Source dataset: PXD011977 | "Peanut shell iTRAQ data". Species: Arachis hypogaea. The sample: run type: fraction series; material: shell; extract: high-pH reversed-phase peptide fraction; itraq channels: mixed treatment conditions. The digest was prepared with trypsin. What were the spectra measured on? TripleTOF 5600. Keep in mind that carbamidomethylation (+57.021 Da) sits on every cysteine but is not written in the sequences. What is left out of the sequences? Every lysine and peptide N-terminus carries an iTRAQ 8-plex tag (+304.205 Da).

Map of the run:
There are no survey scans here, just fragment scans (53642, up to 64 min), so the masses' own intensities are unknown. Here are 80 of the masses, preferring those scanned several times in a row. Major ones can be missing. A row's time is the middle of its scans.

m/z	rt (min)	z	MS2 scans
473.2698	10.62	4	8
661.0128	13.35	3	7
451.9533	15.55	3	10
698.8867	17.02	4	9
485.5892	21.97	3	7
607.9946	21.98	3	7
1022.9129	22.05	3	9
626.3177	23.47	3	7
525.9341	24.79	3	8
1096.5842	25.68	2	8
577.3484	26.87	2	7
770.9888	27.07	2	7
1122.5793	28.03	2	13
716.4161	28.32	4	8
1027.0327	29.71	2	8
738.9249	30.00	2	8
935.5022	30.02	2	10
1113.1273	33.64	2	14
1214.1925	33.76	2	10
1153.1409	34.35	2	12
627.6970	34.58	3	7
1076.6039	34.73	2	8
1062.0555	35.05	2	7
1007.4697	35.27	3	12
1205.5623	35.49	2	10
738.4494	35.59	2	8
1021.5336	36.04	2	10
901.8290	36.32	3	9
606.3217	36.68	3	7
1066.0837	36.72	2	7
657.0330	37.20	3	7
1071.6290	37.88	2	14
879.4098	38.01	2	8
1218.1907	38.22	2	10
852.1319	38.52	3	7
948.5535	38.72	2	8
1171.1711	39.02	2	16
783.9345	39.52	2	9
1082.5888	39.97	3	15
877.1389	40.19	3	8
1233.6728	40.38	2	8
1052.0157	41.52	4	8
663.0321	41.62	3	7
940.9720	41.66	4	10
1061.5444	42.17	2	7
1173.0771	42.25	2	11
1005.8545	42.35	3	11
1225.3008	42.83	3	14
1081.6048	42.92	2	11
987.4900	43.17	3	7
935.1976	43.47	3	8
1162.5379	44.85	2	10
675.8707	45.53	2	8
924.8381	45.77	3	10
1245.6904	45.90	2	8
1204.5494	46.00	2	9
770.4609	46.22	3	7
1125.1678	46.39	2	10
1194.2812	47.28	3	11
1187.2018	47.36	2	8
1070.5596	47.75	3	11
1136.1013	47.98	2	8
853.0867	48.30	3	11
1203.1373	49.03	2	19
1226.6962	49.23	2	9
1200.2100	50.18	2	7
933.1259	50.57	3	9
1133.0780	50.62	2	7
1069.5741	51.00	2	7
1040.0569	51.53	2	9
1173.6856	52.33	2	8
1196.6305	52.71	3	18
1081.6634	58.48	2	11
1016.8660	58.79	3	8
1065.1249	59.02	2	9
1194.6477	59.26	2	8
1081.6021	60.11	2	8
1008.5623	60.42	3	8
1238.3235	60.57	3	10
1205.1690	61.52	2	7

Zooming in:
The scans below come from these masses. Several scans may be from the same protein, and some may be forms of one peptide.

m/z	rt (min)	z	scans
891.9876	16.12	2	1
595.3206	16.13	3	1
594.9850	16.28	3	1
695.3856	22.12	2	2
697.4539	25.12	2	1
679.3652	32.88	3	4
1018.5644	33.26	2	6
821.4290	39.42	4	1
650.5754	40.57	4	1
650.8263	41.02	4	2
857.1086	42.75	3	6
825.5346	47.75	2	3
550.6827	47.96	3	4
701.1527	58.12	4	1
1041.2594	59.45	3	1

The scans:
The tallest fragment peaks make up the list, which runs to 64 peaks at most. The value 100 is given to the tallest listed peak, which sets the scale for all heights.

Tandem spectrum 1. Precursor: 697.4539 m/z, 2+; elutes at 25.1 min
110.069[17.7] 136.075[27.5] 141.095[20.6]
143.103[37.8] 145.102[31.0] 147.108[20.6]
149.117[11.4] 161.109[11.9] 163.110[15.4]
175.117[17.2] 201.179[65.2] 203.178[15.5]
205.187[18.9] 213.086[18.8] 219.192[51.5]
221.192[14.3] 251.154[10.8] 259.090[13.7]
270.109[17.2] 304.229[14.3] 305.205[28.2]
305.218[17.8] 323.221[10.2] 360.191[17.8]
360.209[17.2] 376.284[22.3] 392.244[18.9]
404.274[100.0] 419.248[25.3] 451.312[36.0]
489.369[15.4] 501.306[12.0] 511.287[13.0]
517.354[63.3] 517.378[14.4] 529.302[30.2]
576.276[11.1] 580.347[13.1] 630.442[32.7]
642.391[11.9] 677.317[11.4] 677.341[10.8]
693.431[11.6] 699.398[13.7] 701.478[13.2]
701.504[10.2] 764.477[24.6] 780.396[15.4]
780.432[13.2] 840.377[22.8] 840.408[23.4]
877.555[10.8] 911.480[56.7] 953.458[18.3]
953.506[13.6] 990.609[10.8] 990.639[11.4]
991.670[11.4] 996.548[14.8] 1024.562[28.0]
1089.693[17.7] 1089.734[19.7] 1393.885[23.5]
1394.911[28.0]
Matched peaks: 451.312 -> y1+, 580.347 -> y2+, 693.431 -> y3+, 764.477 -> y4+, 877.555 -> y5+, 990.639 -> y6+, 404.274 -> b1+, 517.354 -> b2+, 630.442 -> b3+, 701.478 -> b4+, 376.284 -> a1+, 489.369 -> a2+
Suggested sequence: VLIAIEK (0.98)
From: Band 7 domain-containing protein (Ahy_A03g010829, A0A445DNM7)

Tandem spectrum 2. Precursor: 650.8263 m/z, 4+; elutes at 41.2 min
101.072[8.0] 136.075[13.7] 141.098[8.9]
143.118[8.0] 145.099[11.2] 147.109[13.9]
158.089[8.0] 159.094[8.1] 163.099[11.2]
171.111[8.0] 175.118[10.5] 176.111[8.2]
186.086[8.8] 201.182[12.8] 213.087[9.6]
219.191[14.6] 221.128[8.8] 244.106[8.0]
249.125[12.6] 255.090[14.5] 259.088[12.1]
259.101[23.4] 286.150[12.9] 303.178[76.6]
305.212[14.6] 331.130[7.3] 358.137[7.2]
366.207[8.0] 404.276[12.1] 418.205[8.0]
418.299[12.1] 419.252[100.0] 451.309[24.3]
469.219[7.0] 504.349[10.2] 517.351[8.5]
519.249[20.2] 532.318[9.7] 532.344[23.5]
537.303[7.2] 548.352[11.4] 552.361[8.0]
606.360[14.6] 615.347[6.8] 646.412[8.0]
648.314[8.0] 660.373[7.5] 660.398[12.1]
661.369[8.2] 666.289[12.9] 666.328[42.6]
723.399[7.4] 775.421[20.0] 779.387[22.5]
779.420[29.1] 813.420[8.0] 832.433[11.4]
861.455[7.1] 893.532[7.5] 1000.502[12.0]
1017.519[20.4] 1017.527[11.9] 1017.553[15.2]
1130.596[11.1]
Matched peaks: 175.118 -> y1+, 303.178 -> y2+, 418.205 -> y3+, 519.249 -> y4+, 666.328 -> y5+, 419.252 -> b1+, 532.344 -> b2+, 660.398 -> b3+, 775.421 -> b4+, 832.433 -> b5+, 1017.527 -> b7+, 1130.596 -> b8+, 286.150 -> y2-NH3+, 648.314 -> y5-H2O+, 1000.502 -> b7-NH3+, 504.349 -> a2+, 143.118 -> internal-GL-CO, 171.111 -> internal-GL, 186.086 -> internal-GQ, 221.128 -> internal-FT-CO, 249.125 -> internal-FT, 358.137 -> internal-N[+0.9840]GQG, 305.212 -> whole tag
Suggested sequence: NLQN[+0.9840]GQGLFTSDQILFTDQR (0.98)
From: a variant or close relative of Peroxidase (Ahy_A01g003432, A0A445ETI3)

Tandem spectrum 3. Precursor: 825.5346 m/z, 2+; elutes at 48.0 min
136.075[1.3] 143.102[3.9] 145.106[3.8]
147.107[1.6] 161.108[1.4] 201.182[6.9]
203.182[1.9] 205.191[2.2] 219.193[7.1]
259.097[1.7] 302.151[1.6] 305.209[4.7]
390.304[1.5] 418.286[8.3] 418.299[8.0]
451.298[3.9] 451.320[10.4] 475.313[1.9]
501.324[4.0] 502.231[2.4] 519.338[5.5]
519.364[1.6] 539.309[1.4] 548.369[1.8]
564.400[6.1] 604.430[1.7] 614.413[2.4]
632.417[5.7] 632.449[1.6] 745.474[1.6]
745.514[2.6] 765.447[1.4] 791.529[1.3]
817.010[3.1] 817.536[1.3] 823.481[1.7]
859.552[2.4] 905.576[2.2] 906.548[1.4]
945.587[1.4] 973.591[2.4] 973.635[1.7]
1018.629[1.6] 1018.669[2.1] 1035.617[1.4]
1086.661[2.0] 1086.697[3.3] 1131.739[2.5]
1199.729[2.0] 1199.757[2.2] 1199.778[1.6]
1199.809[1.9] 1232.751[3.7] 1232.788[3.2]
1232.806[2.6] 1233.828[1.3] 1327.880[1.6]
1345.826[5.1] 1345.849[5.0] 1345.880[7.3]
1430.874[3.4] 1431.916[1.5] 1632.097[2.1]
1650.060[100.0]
Matched peaks: 451.320 -> y1+, 564.400 -> y2+, 791.529 -> y4+, 905.576 -> y5+, 1018.669 -> y6+, 1131.739 -> y7+, 1232.788 -> y8+, 418.299 -> b1+, 519.338 -> b2+, 632.417 -> b3+, 745.514 -> b4+, 859.552 -> b5+, 973.591 -> b6+, 1086.697 -> b7+, 1199.757 -> b8+, 501.324 -> b2-H2O+, 614.413 -> b3-H2O+, 390.304 -> a1+, 604.430 -> a3+
Suggested sequence: LTIINNLLK (0.99)
From: ACT domain-containing protein ACR (DS421_19g671000, A0A6B9VCD4)

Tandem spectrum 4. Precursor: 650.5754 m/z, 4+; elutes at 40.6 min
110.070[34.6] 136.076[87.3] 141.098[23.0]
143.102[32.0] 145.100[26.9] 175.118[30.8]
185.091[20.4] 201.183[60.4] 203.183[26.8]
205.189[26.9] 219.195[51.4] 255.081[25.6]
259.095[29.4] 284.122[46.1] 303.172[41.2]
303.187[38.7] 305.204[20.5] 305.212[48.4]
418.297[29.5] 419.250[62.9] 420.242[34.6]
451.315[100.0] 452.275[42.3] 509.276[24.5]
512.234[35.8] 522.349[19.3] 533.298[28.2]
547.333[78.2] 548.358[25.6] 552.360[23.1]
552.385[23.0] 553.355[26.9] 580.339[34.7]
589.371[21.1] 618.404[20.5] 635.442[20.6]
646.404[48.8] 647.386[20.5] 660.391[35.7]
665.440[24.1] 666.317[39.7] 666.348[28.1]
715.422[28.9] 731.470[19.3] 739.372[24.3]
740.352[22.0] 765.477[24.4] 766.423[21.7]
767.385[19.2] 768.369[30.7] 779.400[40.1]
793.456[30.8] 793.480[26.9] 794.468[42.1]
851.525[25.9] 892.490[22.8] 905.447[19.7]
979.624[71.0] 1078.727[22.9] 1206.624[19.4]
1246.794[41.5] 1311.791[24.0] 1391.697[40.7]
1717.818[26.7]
Relative to scan 2, the neutral mass is about 1.00 Da lighter. The peaks in common include that scan's b1+, b3+, y1+, y2+ and y5+.
Matched peaks: 175.118 -> y1+, 303.172 -> y2+, 666.317 -> y5+, 779.400 -> y6+, 892.490 -> y7+, 419.250 -> b1+, 660.391 -> b3+, 305.212 -> whole tag
Suggested sequence: NLQNGQGLFTSDQILFTDQR (0.90)
From: a variant or close relative of Peroxidase (Ahy_A01g003432, A0A445ETI3)

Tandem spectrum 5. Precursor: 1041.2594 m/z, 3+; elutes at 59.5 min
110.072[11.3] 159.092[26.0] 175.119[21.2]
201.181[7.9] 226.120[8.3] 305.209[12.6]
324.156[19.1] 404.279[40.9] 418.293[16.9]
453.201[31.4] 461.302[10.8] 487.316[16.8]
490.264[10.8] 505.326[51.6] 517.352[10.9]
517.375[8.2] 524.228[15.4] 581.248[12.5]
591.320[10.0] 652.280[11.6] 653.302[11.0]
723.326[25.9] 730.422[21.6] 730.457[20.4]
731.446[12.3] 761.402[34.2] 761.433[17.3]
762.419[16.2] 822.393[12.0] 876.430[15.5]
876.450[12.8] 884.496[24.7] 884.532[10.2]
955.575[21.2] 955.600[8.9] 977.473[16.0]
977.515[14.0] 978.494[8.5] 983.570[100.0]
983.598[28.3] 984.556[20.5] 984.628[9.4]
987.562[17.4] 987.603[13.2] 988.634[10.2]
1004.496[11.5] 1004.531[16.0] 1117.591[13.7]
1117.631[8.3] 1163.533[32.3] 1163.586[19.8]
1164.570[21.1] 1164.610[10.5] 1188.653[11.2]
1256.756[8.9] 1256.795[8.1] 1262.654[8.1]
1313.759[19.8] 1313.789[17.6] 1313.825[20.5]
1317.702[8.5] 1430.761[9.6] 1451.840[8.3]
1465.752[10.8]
Matched peaks: 175.119 -> y1+, 987.603 -> y9+, 1256.756 -> y12+, 1313.789 -> y13+, 418.293 -> b1+, 517.375 -> b2+, 876.450 -> b5+, 1004.531 -> b6+, 1117.591 -> b7+, 1188.653 -> b8+, 1317.702 -> b9+, 1430.761 -> b10+, 110.072 -> H immonium
Suggested sequence: LVDDEQLAELVAAHGAVVPLVGLLYGR (0.90)
From: C2 domain-containing protein (Ahy_B03g063448, A0A444ZXD0)

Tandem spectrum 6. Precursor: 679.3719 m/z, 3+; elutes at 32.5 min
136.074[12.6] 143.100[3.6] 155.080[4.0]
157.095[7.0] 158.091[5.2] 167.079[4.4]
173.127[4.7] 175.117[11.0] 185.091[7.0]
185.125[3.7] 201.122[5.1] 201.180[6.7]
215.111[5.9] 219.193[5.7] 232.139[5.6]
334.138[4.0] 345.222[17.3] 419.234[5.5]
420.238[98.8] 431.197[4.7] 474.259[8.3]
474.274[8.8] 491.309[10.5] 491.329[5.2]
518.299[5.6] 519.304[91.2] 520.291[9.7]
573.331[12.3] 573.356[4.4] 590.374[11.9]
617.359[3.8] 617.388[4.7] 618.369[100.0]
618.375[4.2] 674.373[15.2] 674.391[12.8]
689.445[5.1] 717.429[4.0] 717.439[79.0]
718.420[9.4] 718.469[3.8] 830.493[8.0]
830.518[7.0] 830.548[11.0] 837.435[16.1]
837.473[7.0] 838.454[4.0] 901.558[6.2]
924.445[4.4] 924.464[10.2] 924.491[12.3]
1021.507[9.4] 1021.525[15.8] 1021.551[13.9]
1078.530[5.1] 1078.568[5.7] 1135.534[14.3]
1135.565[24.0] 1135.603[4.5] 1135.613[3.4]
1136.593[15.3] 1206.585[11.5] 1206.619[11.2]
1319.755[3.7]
Matched peaks: 175.117 -> y1+, 232.139 -> y2+, 345.222 -> y3+, 474.259 -> y4+, 573.331 -> y5+, 674.373 -> y6+, 837.435 -> y7+, 924.464 -> y8+, 1021.525 -> y9+, 1078.530 -> y10+, 1135.565 -> y11+, 1206.619 -> y12+, 420.238 -> b1+, 519.304 -> b2+, 618.375 -> b3+, 717.439 -> b4+, 830.518 -> b5+, 901.558 -> b6+, 158.091 -> y1-NH3+, 215.111 -> y2-NH3+, 491.309 -> a2+, 590.374 -> a3+, 689.445 -> a4+, 155.080 -> internal-GP, 157.095 -> internal-PS-CO, 167.079 -> internal-PS-H2O, 173.127 -> internal-TV-CO, 185.091 -> internal-PS, 201.122 -> internal-TV, 136.074 -> Y immonium
Suggested sequence: DVVVLAGGPSYTVELGR (0.99)
From: Peroxidase (Ahy_A01g003432, A0A445ETI3)

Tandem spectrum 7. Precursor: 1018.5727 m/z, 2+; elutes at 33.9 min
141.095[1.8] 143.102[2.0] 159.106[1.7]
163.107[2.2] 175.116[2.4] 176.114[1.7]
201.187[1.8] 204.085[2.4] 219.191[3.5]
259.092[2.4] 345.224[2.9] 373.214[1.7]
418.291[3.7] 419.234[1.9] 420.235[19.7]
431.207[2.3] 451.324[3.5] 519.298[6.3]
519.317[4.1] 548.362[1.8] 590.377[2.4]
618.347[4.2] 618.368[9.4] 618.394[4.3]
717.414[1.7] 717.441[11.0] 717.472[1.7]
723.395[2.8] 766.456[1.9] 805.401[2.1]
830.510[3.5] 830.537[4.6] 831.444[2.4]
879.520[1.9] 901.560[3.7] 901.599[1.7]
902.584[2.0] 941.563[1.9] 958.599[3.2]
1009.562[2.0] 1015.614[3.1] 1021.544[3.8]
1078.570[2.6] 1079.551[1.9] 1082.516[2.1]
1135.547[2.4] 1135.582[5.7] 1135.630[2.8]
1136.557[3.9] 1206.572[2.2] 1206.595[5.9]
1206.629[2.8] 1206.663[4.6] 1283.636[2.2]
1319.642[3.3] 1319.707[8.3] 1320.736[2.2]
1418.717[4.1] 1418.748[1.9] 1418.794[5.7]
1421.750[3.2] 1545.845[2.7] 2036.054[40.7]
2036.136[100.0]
The same neutral mass as scan 6, at another charge. Recurring here: that scan's b4+, b5+, b6+, y1+, y3+, y9+, y11+ and y12+.
Matched peaks: 175.116 -> y1+, 345.224 -> y3+, 1021.544 -> y9+, 1078.570 -> y10+, 1135.582 -> y11+, 1206.595 -> y12+, 1319.707 -> y13+, 1418.748 -> y14+, 420.235 -> b1+, 519.317 -> b2+, 618.368 -> b3+, 717.441 -> b4+, 830.537 -> b5+, 901.560 -> b6+, 958.599 -> b7+, 1015.614 -> b8+, 590.377 -> a3+, 1009.562 -> parent-H2O++, 2036.136 -> parent+
Suggested sequence: DVVVLAGGPSYTVELGR (0.99)
From: Peroxidase (Ahy_A01g003432, A0A445ETI3)

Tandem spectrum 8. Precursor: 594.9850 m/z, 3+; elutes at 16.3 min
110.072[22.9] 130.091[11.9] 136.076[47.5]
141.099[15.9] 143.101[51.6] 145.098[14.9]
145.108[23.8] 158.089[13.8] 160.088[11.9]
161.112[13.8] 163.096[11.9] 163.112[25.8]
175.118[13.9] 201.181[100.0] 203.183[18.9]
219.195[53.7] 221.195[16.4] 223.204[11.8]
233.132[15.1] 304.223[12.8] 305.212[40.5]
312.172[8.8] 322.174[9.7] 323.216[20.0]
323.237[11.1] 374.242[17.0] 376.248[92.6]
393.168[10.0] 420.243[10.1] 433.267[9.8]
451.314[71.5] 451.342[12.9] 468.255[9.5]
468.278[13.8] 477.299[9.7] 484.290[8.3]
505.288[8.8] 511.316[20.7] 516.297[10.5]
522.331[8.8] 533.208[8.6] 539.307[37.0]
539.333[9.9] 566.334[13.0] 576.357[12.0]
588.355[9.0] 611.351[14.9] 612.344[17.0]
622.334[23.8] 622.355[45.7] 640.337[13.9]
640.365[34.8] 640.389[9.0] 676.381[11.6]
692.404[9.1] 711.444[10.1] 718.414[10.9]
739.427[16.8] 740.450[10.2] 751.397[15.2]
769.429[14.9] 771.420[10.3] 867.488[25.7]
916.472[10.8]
Matched peaks: 451.314 -> y1+, 611.351 -> y2+, 769.429 -> y4+, 916.472 -> y5+, 376.248 -> b1+, 539.307 -> b2+, 640.365 -> b3+, 739.427 -> b4+, 867.488 -> b5+, 751.397 -> y4-H2O+, 622.355 -> b3-H2O+, 511.316 -> a2+, 136.076 -> Y immonium, 305.212 -> whole tag
Suggested sequence: AYTVQFGTCK (0.99)
From: Photosystem I reaction center subunit N, chloroplastic (Ahy_A10g048549, A0A445B5C5)

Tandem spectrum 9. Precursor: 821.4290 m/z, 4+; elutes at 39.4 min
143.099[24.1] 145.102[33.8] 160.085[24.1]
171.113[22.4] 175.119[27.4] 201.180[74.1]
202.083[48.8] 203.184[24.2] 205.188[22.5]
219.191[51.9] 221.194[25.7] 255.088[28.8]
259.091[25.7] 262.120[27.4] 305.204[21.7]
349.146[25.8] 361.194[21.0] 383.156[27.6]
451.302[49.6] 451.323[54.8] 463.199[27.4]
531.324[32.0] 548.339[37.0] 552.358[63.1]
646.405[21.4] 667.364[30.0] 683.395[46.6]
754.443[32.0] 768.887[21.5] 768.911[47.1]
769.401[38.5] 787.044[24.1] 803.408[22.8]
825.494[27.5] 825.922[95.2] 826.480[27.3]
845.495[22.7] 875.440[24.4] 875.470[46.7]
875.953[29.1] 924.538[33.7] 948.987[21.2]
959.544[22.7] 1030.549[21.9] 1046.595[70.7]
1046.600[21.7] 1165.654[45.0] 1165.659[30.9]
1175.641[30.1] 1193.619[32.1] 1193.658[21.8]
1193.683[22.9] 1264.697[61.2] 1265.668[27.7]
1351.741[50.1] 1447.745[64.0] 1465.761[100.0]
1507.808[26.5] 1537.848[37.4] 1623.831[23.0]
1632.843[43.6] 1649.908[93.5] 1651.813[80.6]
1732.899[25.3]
Matched peaks: 451.323 -> y1+, 552.358 -> y2+, 683.395 -> y3+, 754.443 -> y4+, 825.494 -> y5+, 924.538 -> y6+, 1632.843 -> y12+, 548.339 -> b2+, 959.544 -> b6+, 1046.595 -> b7+, 1193.658 -> b8+, 1264.697 -> b9+, 1351.741 -> b10+, 1465.761 -> b11+, 768.911 -> b12++, 825.922 -> b13++, 875.470 -> b14++, 948.987 -> b15++, 531.324 -> b2-NH3+, 1175.641 -> b8-H2O+, 667.364 -> b10-H2O++, 1447.745 -> b11-H2O+, 1732.899 -> b14-NH3+, 1165.659 -> a8+, 171.113 -> internal-VA, 202.083 -> internal-NS, 262.120 -> internal-FN
Suggested sequence: SRPTVNSFASNANVFNSNFVAAMTK (0.99)
From: Peroxidase (Ahy_A01g003432, A0A445ETI3)

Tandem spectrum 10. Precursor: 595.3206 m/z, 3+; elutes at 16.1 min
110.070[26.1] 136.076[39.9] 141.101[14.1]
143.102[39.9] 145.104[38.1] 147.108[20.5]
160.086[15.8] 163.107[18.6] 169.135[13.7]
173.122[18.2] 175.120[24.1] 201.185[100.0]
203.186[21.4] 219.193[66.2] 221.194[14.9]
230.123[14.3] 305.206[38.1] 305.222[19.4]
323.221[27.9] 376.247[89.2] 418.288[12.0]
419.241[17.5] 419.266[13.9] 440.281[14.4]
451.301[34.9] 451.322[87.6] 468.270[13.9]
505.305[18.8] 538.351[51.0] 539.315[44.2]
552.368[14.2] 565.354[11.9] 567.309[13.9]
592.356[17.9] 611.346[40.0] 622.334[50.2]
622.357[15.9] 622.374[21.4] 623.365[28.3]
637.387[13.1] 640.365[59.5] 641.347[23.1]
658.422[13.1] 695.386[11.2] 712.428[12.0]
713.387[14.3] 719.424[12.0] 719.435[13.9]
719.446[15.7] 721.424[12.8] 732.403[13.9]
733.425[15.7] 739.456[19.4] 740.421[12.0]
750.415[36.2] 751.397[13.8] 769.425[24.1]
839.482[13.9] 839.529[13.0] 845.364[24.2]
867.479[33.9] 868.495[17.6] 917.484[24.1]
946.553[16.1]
Matched peaks: 451.322 -> y1+, 611.346 -> y2+, 769.425 -> y4+, 376.247 -> b1+, 539.315 -> b2+, 640.365 -> b3+, 867.479 -> b5+, 751.397 -> y4-H2O+, 622.357 -> b3-H2O+, 721.424 -> b4-H2O+, 136.076 -> Y immonium, 623.365 -> b3-H2O+ M+1
Suggested sequence: AYTVQFGTCK as its M+1 isotope (0.85)
From: Photosystem I reaction center subunit N, chloroplastic (Ahy_A10g048549, A0A445B5C5)

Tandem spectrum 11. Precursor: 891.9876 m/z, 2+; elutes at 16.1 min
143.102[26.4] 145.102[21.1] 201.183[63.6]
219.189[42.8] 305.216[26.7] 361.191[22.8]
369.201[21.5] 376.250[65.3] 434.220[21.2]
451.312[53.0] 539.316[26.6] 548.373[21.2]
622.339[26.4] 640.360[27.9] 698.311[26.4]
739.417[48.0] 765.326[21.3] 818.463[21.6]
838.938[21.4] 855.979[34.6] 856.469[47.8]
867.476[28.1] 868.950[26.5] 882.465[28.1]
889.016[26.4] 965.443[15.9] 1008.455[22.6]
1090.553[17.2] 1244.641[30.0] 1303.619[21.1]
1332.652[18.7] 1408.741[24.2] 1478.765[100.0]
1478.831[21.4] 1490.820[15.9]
The same neutral mass as scan 8, at another charge and at about the same time. The peaks in common include that scan's b1+, b2+, b3+, b4+, b5+ and y1+.
Matched peaks: 451.312 -> y1+, 1244.641 -> y8+, 376.250 -> b1+, 539.316 -> b2+, 640.360 -> b3+, 739.417 -> b4+, 867.476 -> b5+, 1332.652 -> b9+, 622.339 -> b3-H2O+
Suggested sequence: AYTVQFGTCK (0.99)
From: Photosystem I reaction center subunit N, chloroplastic (Ahy_A10g048549, A0A445B5C5)

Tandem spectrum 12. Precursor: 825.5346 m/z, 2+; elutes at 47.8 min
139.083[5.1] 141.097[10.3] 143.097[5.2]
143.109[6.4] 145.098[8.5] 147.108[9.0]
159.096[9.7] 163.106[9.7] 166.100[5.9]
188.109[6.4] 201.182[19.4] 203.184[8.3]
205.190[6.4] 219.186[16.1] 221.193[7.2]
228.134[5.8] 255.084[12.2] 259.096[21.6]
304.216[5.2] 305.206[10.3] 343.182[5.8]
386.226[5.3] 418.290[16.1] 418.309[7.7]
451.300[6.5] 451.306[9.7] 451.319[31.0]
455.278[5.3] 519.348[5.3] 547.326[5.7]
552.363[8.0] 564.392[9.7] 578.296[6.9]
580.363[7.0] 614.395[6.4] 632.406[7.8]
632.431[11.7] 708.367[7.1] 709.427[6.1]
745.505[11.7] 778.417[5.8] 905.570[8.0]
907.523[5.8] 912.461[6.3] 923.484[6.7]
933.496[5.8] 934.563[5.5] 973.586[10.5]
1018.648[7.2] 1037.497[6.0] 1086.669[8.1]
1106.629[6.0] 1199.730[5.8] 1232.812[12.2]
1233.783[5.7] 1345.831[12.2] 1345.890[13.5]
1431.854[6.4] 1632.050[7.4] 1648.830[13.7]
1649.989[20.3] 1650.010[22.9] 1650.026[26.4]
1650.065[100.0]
The same precursor as scan 3 and at about the same time. Recurring here: that scan's b3+, b4+, b6+, y1+, y2+, y5+, y6+ and y8+.
Matched peaks: 451.319 -> y1+, 564.392 -> y2+, 905.570 -> y5+, 1018.648 -> y6+, 1232.812 -> y8+, 418.290 -> b1+, 519.348 -> b2+, 632.431 -> b3+, 745.505 -> b4+, 973.586 -> b6+, 1086.669 -> b7+, 1650.065 -> parent+
Suggested sequence: LTIINNLLK (0.99)
From: ACT domain-containing protein ACR (DS421_19g671000, A0A6B9VCD4)

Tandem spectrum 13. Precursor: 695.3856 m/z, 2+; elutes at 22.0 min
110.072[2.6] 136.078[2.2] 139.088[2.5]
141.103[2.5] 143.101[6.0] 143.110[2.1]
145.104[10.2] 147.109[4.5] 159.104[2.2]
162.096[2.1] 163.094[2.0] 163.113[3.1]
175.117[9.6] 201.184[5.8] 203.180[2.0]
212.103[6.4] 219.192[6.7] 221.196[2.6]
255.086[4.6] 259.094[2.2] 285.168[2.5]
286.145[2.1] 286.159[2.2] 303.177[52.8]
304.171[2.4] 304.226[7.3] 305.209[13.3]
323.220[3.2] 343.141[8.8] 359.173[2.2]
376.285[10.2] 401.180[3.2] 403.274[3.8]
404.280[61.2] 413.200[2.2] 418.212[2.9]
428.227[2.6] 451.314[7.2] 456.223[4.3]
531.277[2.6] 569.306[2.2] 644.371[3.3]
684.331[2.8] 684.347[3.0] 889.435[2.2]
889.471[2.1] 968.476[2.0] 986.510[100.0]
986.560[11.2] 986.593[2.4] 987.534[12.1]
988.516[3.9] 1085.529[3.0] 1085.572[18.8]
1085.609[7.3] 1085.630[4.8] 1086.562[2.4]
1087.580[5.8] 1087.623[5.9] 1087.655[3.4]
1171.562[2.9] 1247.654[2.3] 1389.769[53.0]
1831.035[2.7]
Matched peaks: 175.117 -> y1+, 303.177 -> y2+, 418.212 -> y3+, 644.371 -> y5+, 889.471 -> y7+, 986.510 -> y8+, 404.280 -> b1+, 1087.623 -> b7+, 285.168 -> y2-H2O+, 401.180 -> y3-NH3+, 376.285 -> a1+, 212.103 -> internal-PN, 343.141 -> internal-PNM, 359.173 -> internal-NMI
Suggested sequence: VPNMILDQR (0.99)
From: Band 7 domain-containing protein (Ahy_A03g010829, A0A445DNM7)

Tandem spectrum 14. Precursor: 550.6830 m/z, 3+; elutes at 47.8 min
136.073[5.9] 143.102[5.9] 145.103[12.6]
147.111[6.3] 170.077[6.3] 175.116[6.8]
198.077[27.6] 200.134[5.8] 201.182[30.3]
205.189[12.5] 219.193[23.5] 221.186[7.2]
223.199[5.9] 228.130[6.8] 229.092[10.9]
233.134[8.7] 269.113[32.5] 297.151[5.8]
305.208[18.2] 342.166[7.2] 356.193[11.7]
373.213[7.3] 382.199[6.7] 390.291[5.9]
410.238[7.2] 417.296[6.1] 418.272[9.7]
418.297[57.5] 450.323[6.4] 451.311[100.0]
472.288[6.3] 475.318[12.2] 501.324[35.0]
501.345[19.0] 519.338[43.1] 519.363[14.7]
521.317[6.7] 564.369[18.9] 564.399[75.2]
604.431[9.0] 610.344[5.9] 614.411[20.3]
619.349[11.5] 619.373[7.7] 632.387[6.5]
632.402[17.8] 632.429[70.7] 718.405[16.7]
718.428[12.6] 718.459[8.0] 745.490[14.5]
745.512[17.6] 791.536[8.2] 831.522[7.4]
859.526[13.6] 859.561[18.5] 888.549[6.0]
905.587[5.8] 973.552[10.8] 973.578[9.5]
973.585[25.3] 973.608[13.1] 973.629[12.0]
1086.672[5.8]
Same neutral mass as scan 3, at another charge and at about the same time. Shared peaks include that scan's b3+, b4+, b5+, b6+, y1+, y2+, y4+ and y5+.
Matched peaks: 451.311 -> y1+, 564.399 -> y2+, 791.536 -> y4+, 905.587 -> y5+, 418.297 -> b1+, 519.338 -> b2+, 632.429 -> b3+, 745.512 -> b4+, 859.561 -> b5+, 973.608 -> b6+, 1086.672 -> b7+, 888.549 -> y5-NH3+, 501.324 -> b2-H2O+, 614.411 -> b3-H2O+, 604.431 -> a3+, 229.092 -> internal-NN
Suggested sequence: LTIINNLLK (0.99)
From: ACT domain-containing protein ACR (DS421_19g671000, A0A6B9VCD4)

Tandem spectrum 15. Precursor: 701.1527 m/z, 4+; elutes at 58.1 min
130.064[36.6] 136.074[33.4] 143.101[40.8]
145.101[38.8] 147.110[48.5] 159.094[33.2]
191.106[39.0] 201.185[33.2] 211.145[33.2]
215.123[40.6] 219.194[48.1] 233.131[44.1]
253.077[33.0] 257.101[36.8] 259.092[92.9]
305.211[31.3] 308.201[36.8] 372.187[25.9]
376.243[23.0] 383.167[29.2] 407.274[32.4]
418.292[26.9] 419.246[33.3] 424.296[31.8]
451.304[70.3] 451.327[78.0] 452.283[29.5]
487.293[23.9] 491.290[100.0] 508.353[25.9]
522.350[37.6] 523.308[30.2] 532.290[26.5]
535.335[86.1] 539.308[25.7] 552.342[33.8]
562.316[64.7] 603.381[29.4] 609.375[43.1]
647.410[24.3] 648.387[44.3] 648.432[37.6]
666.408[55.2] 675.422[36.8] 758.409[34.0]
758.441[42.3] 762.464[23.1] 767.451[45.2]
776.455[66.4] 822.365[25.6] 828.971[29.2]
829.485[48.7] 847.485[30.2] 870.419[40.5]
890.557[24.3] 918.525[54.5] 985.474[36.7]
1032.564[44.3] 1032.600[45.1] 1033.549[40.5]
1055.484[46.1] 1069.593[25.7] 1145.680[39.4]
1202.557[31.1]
Matched peaks: 451.327 -> y1+, 522.350 -> y2+, 609.375 -> y3+, 666.408 -> y4+, 767.451 -> y5+, 491.290 -> b1+, 562.316 -> b2+, 675.422 -> b3+, 776.455 -> b4+, 847.485 -> b5+, 918.525 -> b6+, 1032.564 -> b8+, 1145.680 -> b9+, 648.387 -> y4-H2O+, 758.441 -> b4-H2O+, 829.485 -> b5-H2O+, 647.410 -> a3+, 159.094 -> W immonium, 305.211 -> whole tag
Suggested sequence: WAITAAGGIPPLVQILETGSAK (0.99)
From: C2 domain-containing protein (Ahy_B03g063448, A0A444ZXD0)

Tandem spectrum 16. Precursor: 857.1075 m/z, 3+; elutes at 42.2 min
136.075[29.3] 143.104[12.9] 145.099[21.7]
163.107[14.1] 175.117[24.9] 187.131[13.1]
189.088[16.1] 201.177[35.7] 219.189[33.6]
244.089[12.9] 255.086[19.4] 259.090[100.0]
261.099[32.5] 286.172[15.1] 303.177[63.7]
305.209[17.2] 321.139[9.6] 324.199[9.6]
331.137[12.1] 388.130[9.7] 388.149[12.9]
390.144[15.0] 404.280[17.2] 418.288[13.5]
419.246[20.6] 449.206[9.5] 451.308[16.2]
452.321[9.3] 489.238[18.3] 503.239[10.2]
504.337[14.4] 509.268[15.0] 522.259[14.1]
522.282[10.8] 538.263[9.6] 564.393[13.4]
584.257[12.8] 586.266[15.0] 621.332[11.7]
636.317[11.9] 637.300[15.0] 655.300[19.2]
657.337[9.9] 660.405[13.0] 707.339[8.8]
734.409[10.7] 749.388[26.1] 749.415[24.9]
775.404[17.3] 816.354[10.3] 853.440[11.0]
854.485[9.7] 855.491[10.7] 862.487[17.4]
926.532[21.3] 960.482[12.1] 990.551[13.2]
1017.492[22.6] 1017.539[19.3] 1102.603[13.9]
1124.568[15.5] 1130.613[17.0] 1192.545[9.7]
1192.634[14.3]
Matched peaks: 175.117 -> y1+, 303.177 -> y2+, 489.238 -> y4+, 636.317 -> y5+, 749.388 -> y6+, 862.487 -> y7+, 990.551 -> y8+, 660.405 -> b3+, 504.337 -> a2+
Suggested sequence: NLQNGQGLFTSDQILFADQR (0.90)
From: Peroxidase (Ahy_A01g003432, A0A445ETI3)

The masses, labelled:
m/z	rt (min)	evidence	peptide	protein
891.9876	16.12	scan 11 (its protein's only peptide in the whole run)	AYTVQFGTCK	Photosystem I reaction center subunit N, chloroplastic (A0A445B5C5) (rests on one peptide)
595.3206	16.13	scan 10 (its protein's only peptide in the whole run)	AYTVQFGTCK as its M+1 isotope	Photosystem I reaction center subunit N, chloroplastic (A0A445B5C5) (rests on one peptide)
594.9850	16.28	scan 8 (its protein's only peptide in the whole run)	AYTVQFGTCK	Photosystem I reaction center subunit N, chloroplastic (A0A445B5C5) (rests on one peptide)
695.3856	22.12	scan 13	VPNMILDQR	Band 7 domain-containing protein (A0A445DNM7)
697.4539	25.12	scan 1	VLIAIEK	Band 7 domain-containing protein (A0A445DNM7)
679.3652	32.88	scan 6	DVVVLAGGPSYTVELGR	Peroxidase (A0A445ETI3)
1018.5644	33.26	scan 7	DVVVLAGGPSYTVELGR	Peroxidase (A0A445ETI3)
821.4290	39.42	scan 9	SRPTVNSFASNANVFNSNFVAAMTK	Peroxidase (A0A445ETI3)
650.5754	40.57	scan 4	NLQNGQGLFTSDQILFTDQR	a variant or close relative of Peroxidase (A0A445ETI3)
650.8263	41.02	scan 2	NLQN[+0.9840]GQGLFTSDQILFTDQR	a variant or close relative of Peroxidase (A0A445ETI3)
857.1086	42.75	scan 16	NLQNGQGLFTSDQILFADQR	Peroxidase (A0A445ETI3)
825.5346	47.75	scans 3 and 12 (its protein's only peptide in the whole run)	LTIINNLLK	ACT domain-containing protein ACR (A0A6B9VCD4) (rests on one peptide)
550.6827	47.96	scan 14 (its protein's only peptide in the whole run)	LTIINNLLK	ACT domain-containing protein ACR (A0A6B9VCD4) (rests on one peptide)
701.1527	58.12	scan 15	WAITAAGGIPPLVQILETGSAK	C2 domain-containing protein (A0A444ZXD0)
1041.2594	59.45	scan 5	LVDDEQLAELVAAHGAVVPLVGLLYGR	C2 domain-containing protein (A0A444ZXD0)

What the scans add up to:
- Scans 1 and 13: 2 peptides of Band 7 domain-containing protein (Ahy_A03g010829, A0A445DNM7). These scans cover residues 227-233 and 335-343 of its 364 residues.
- Scans 2, 4, 6, 7, 9 and 16: 4 peptides of Peroxidase (Ahy_A01g003432, A0A445ETI3) or of its close relatives.
- Scans 5 and 15: 2 peptides of C2 domain-containing protein (Ahy_B03g063448, A0A444ZXD0). These scans cover residues 595-616 and 1501-1527 of its 2230 residues.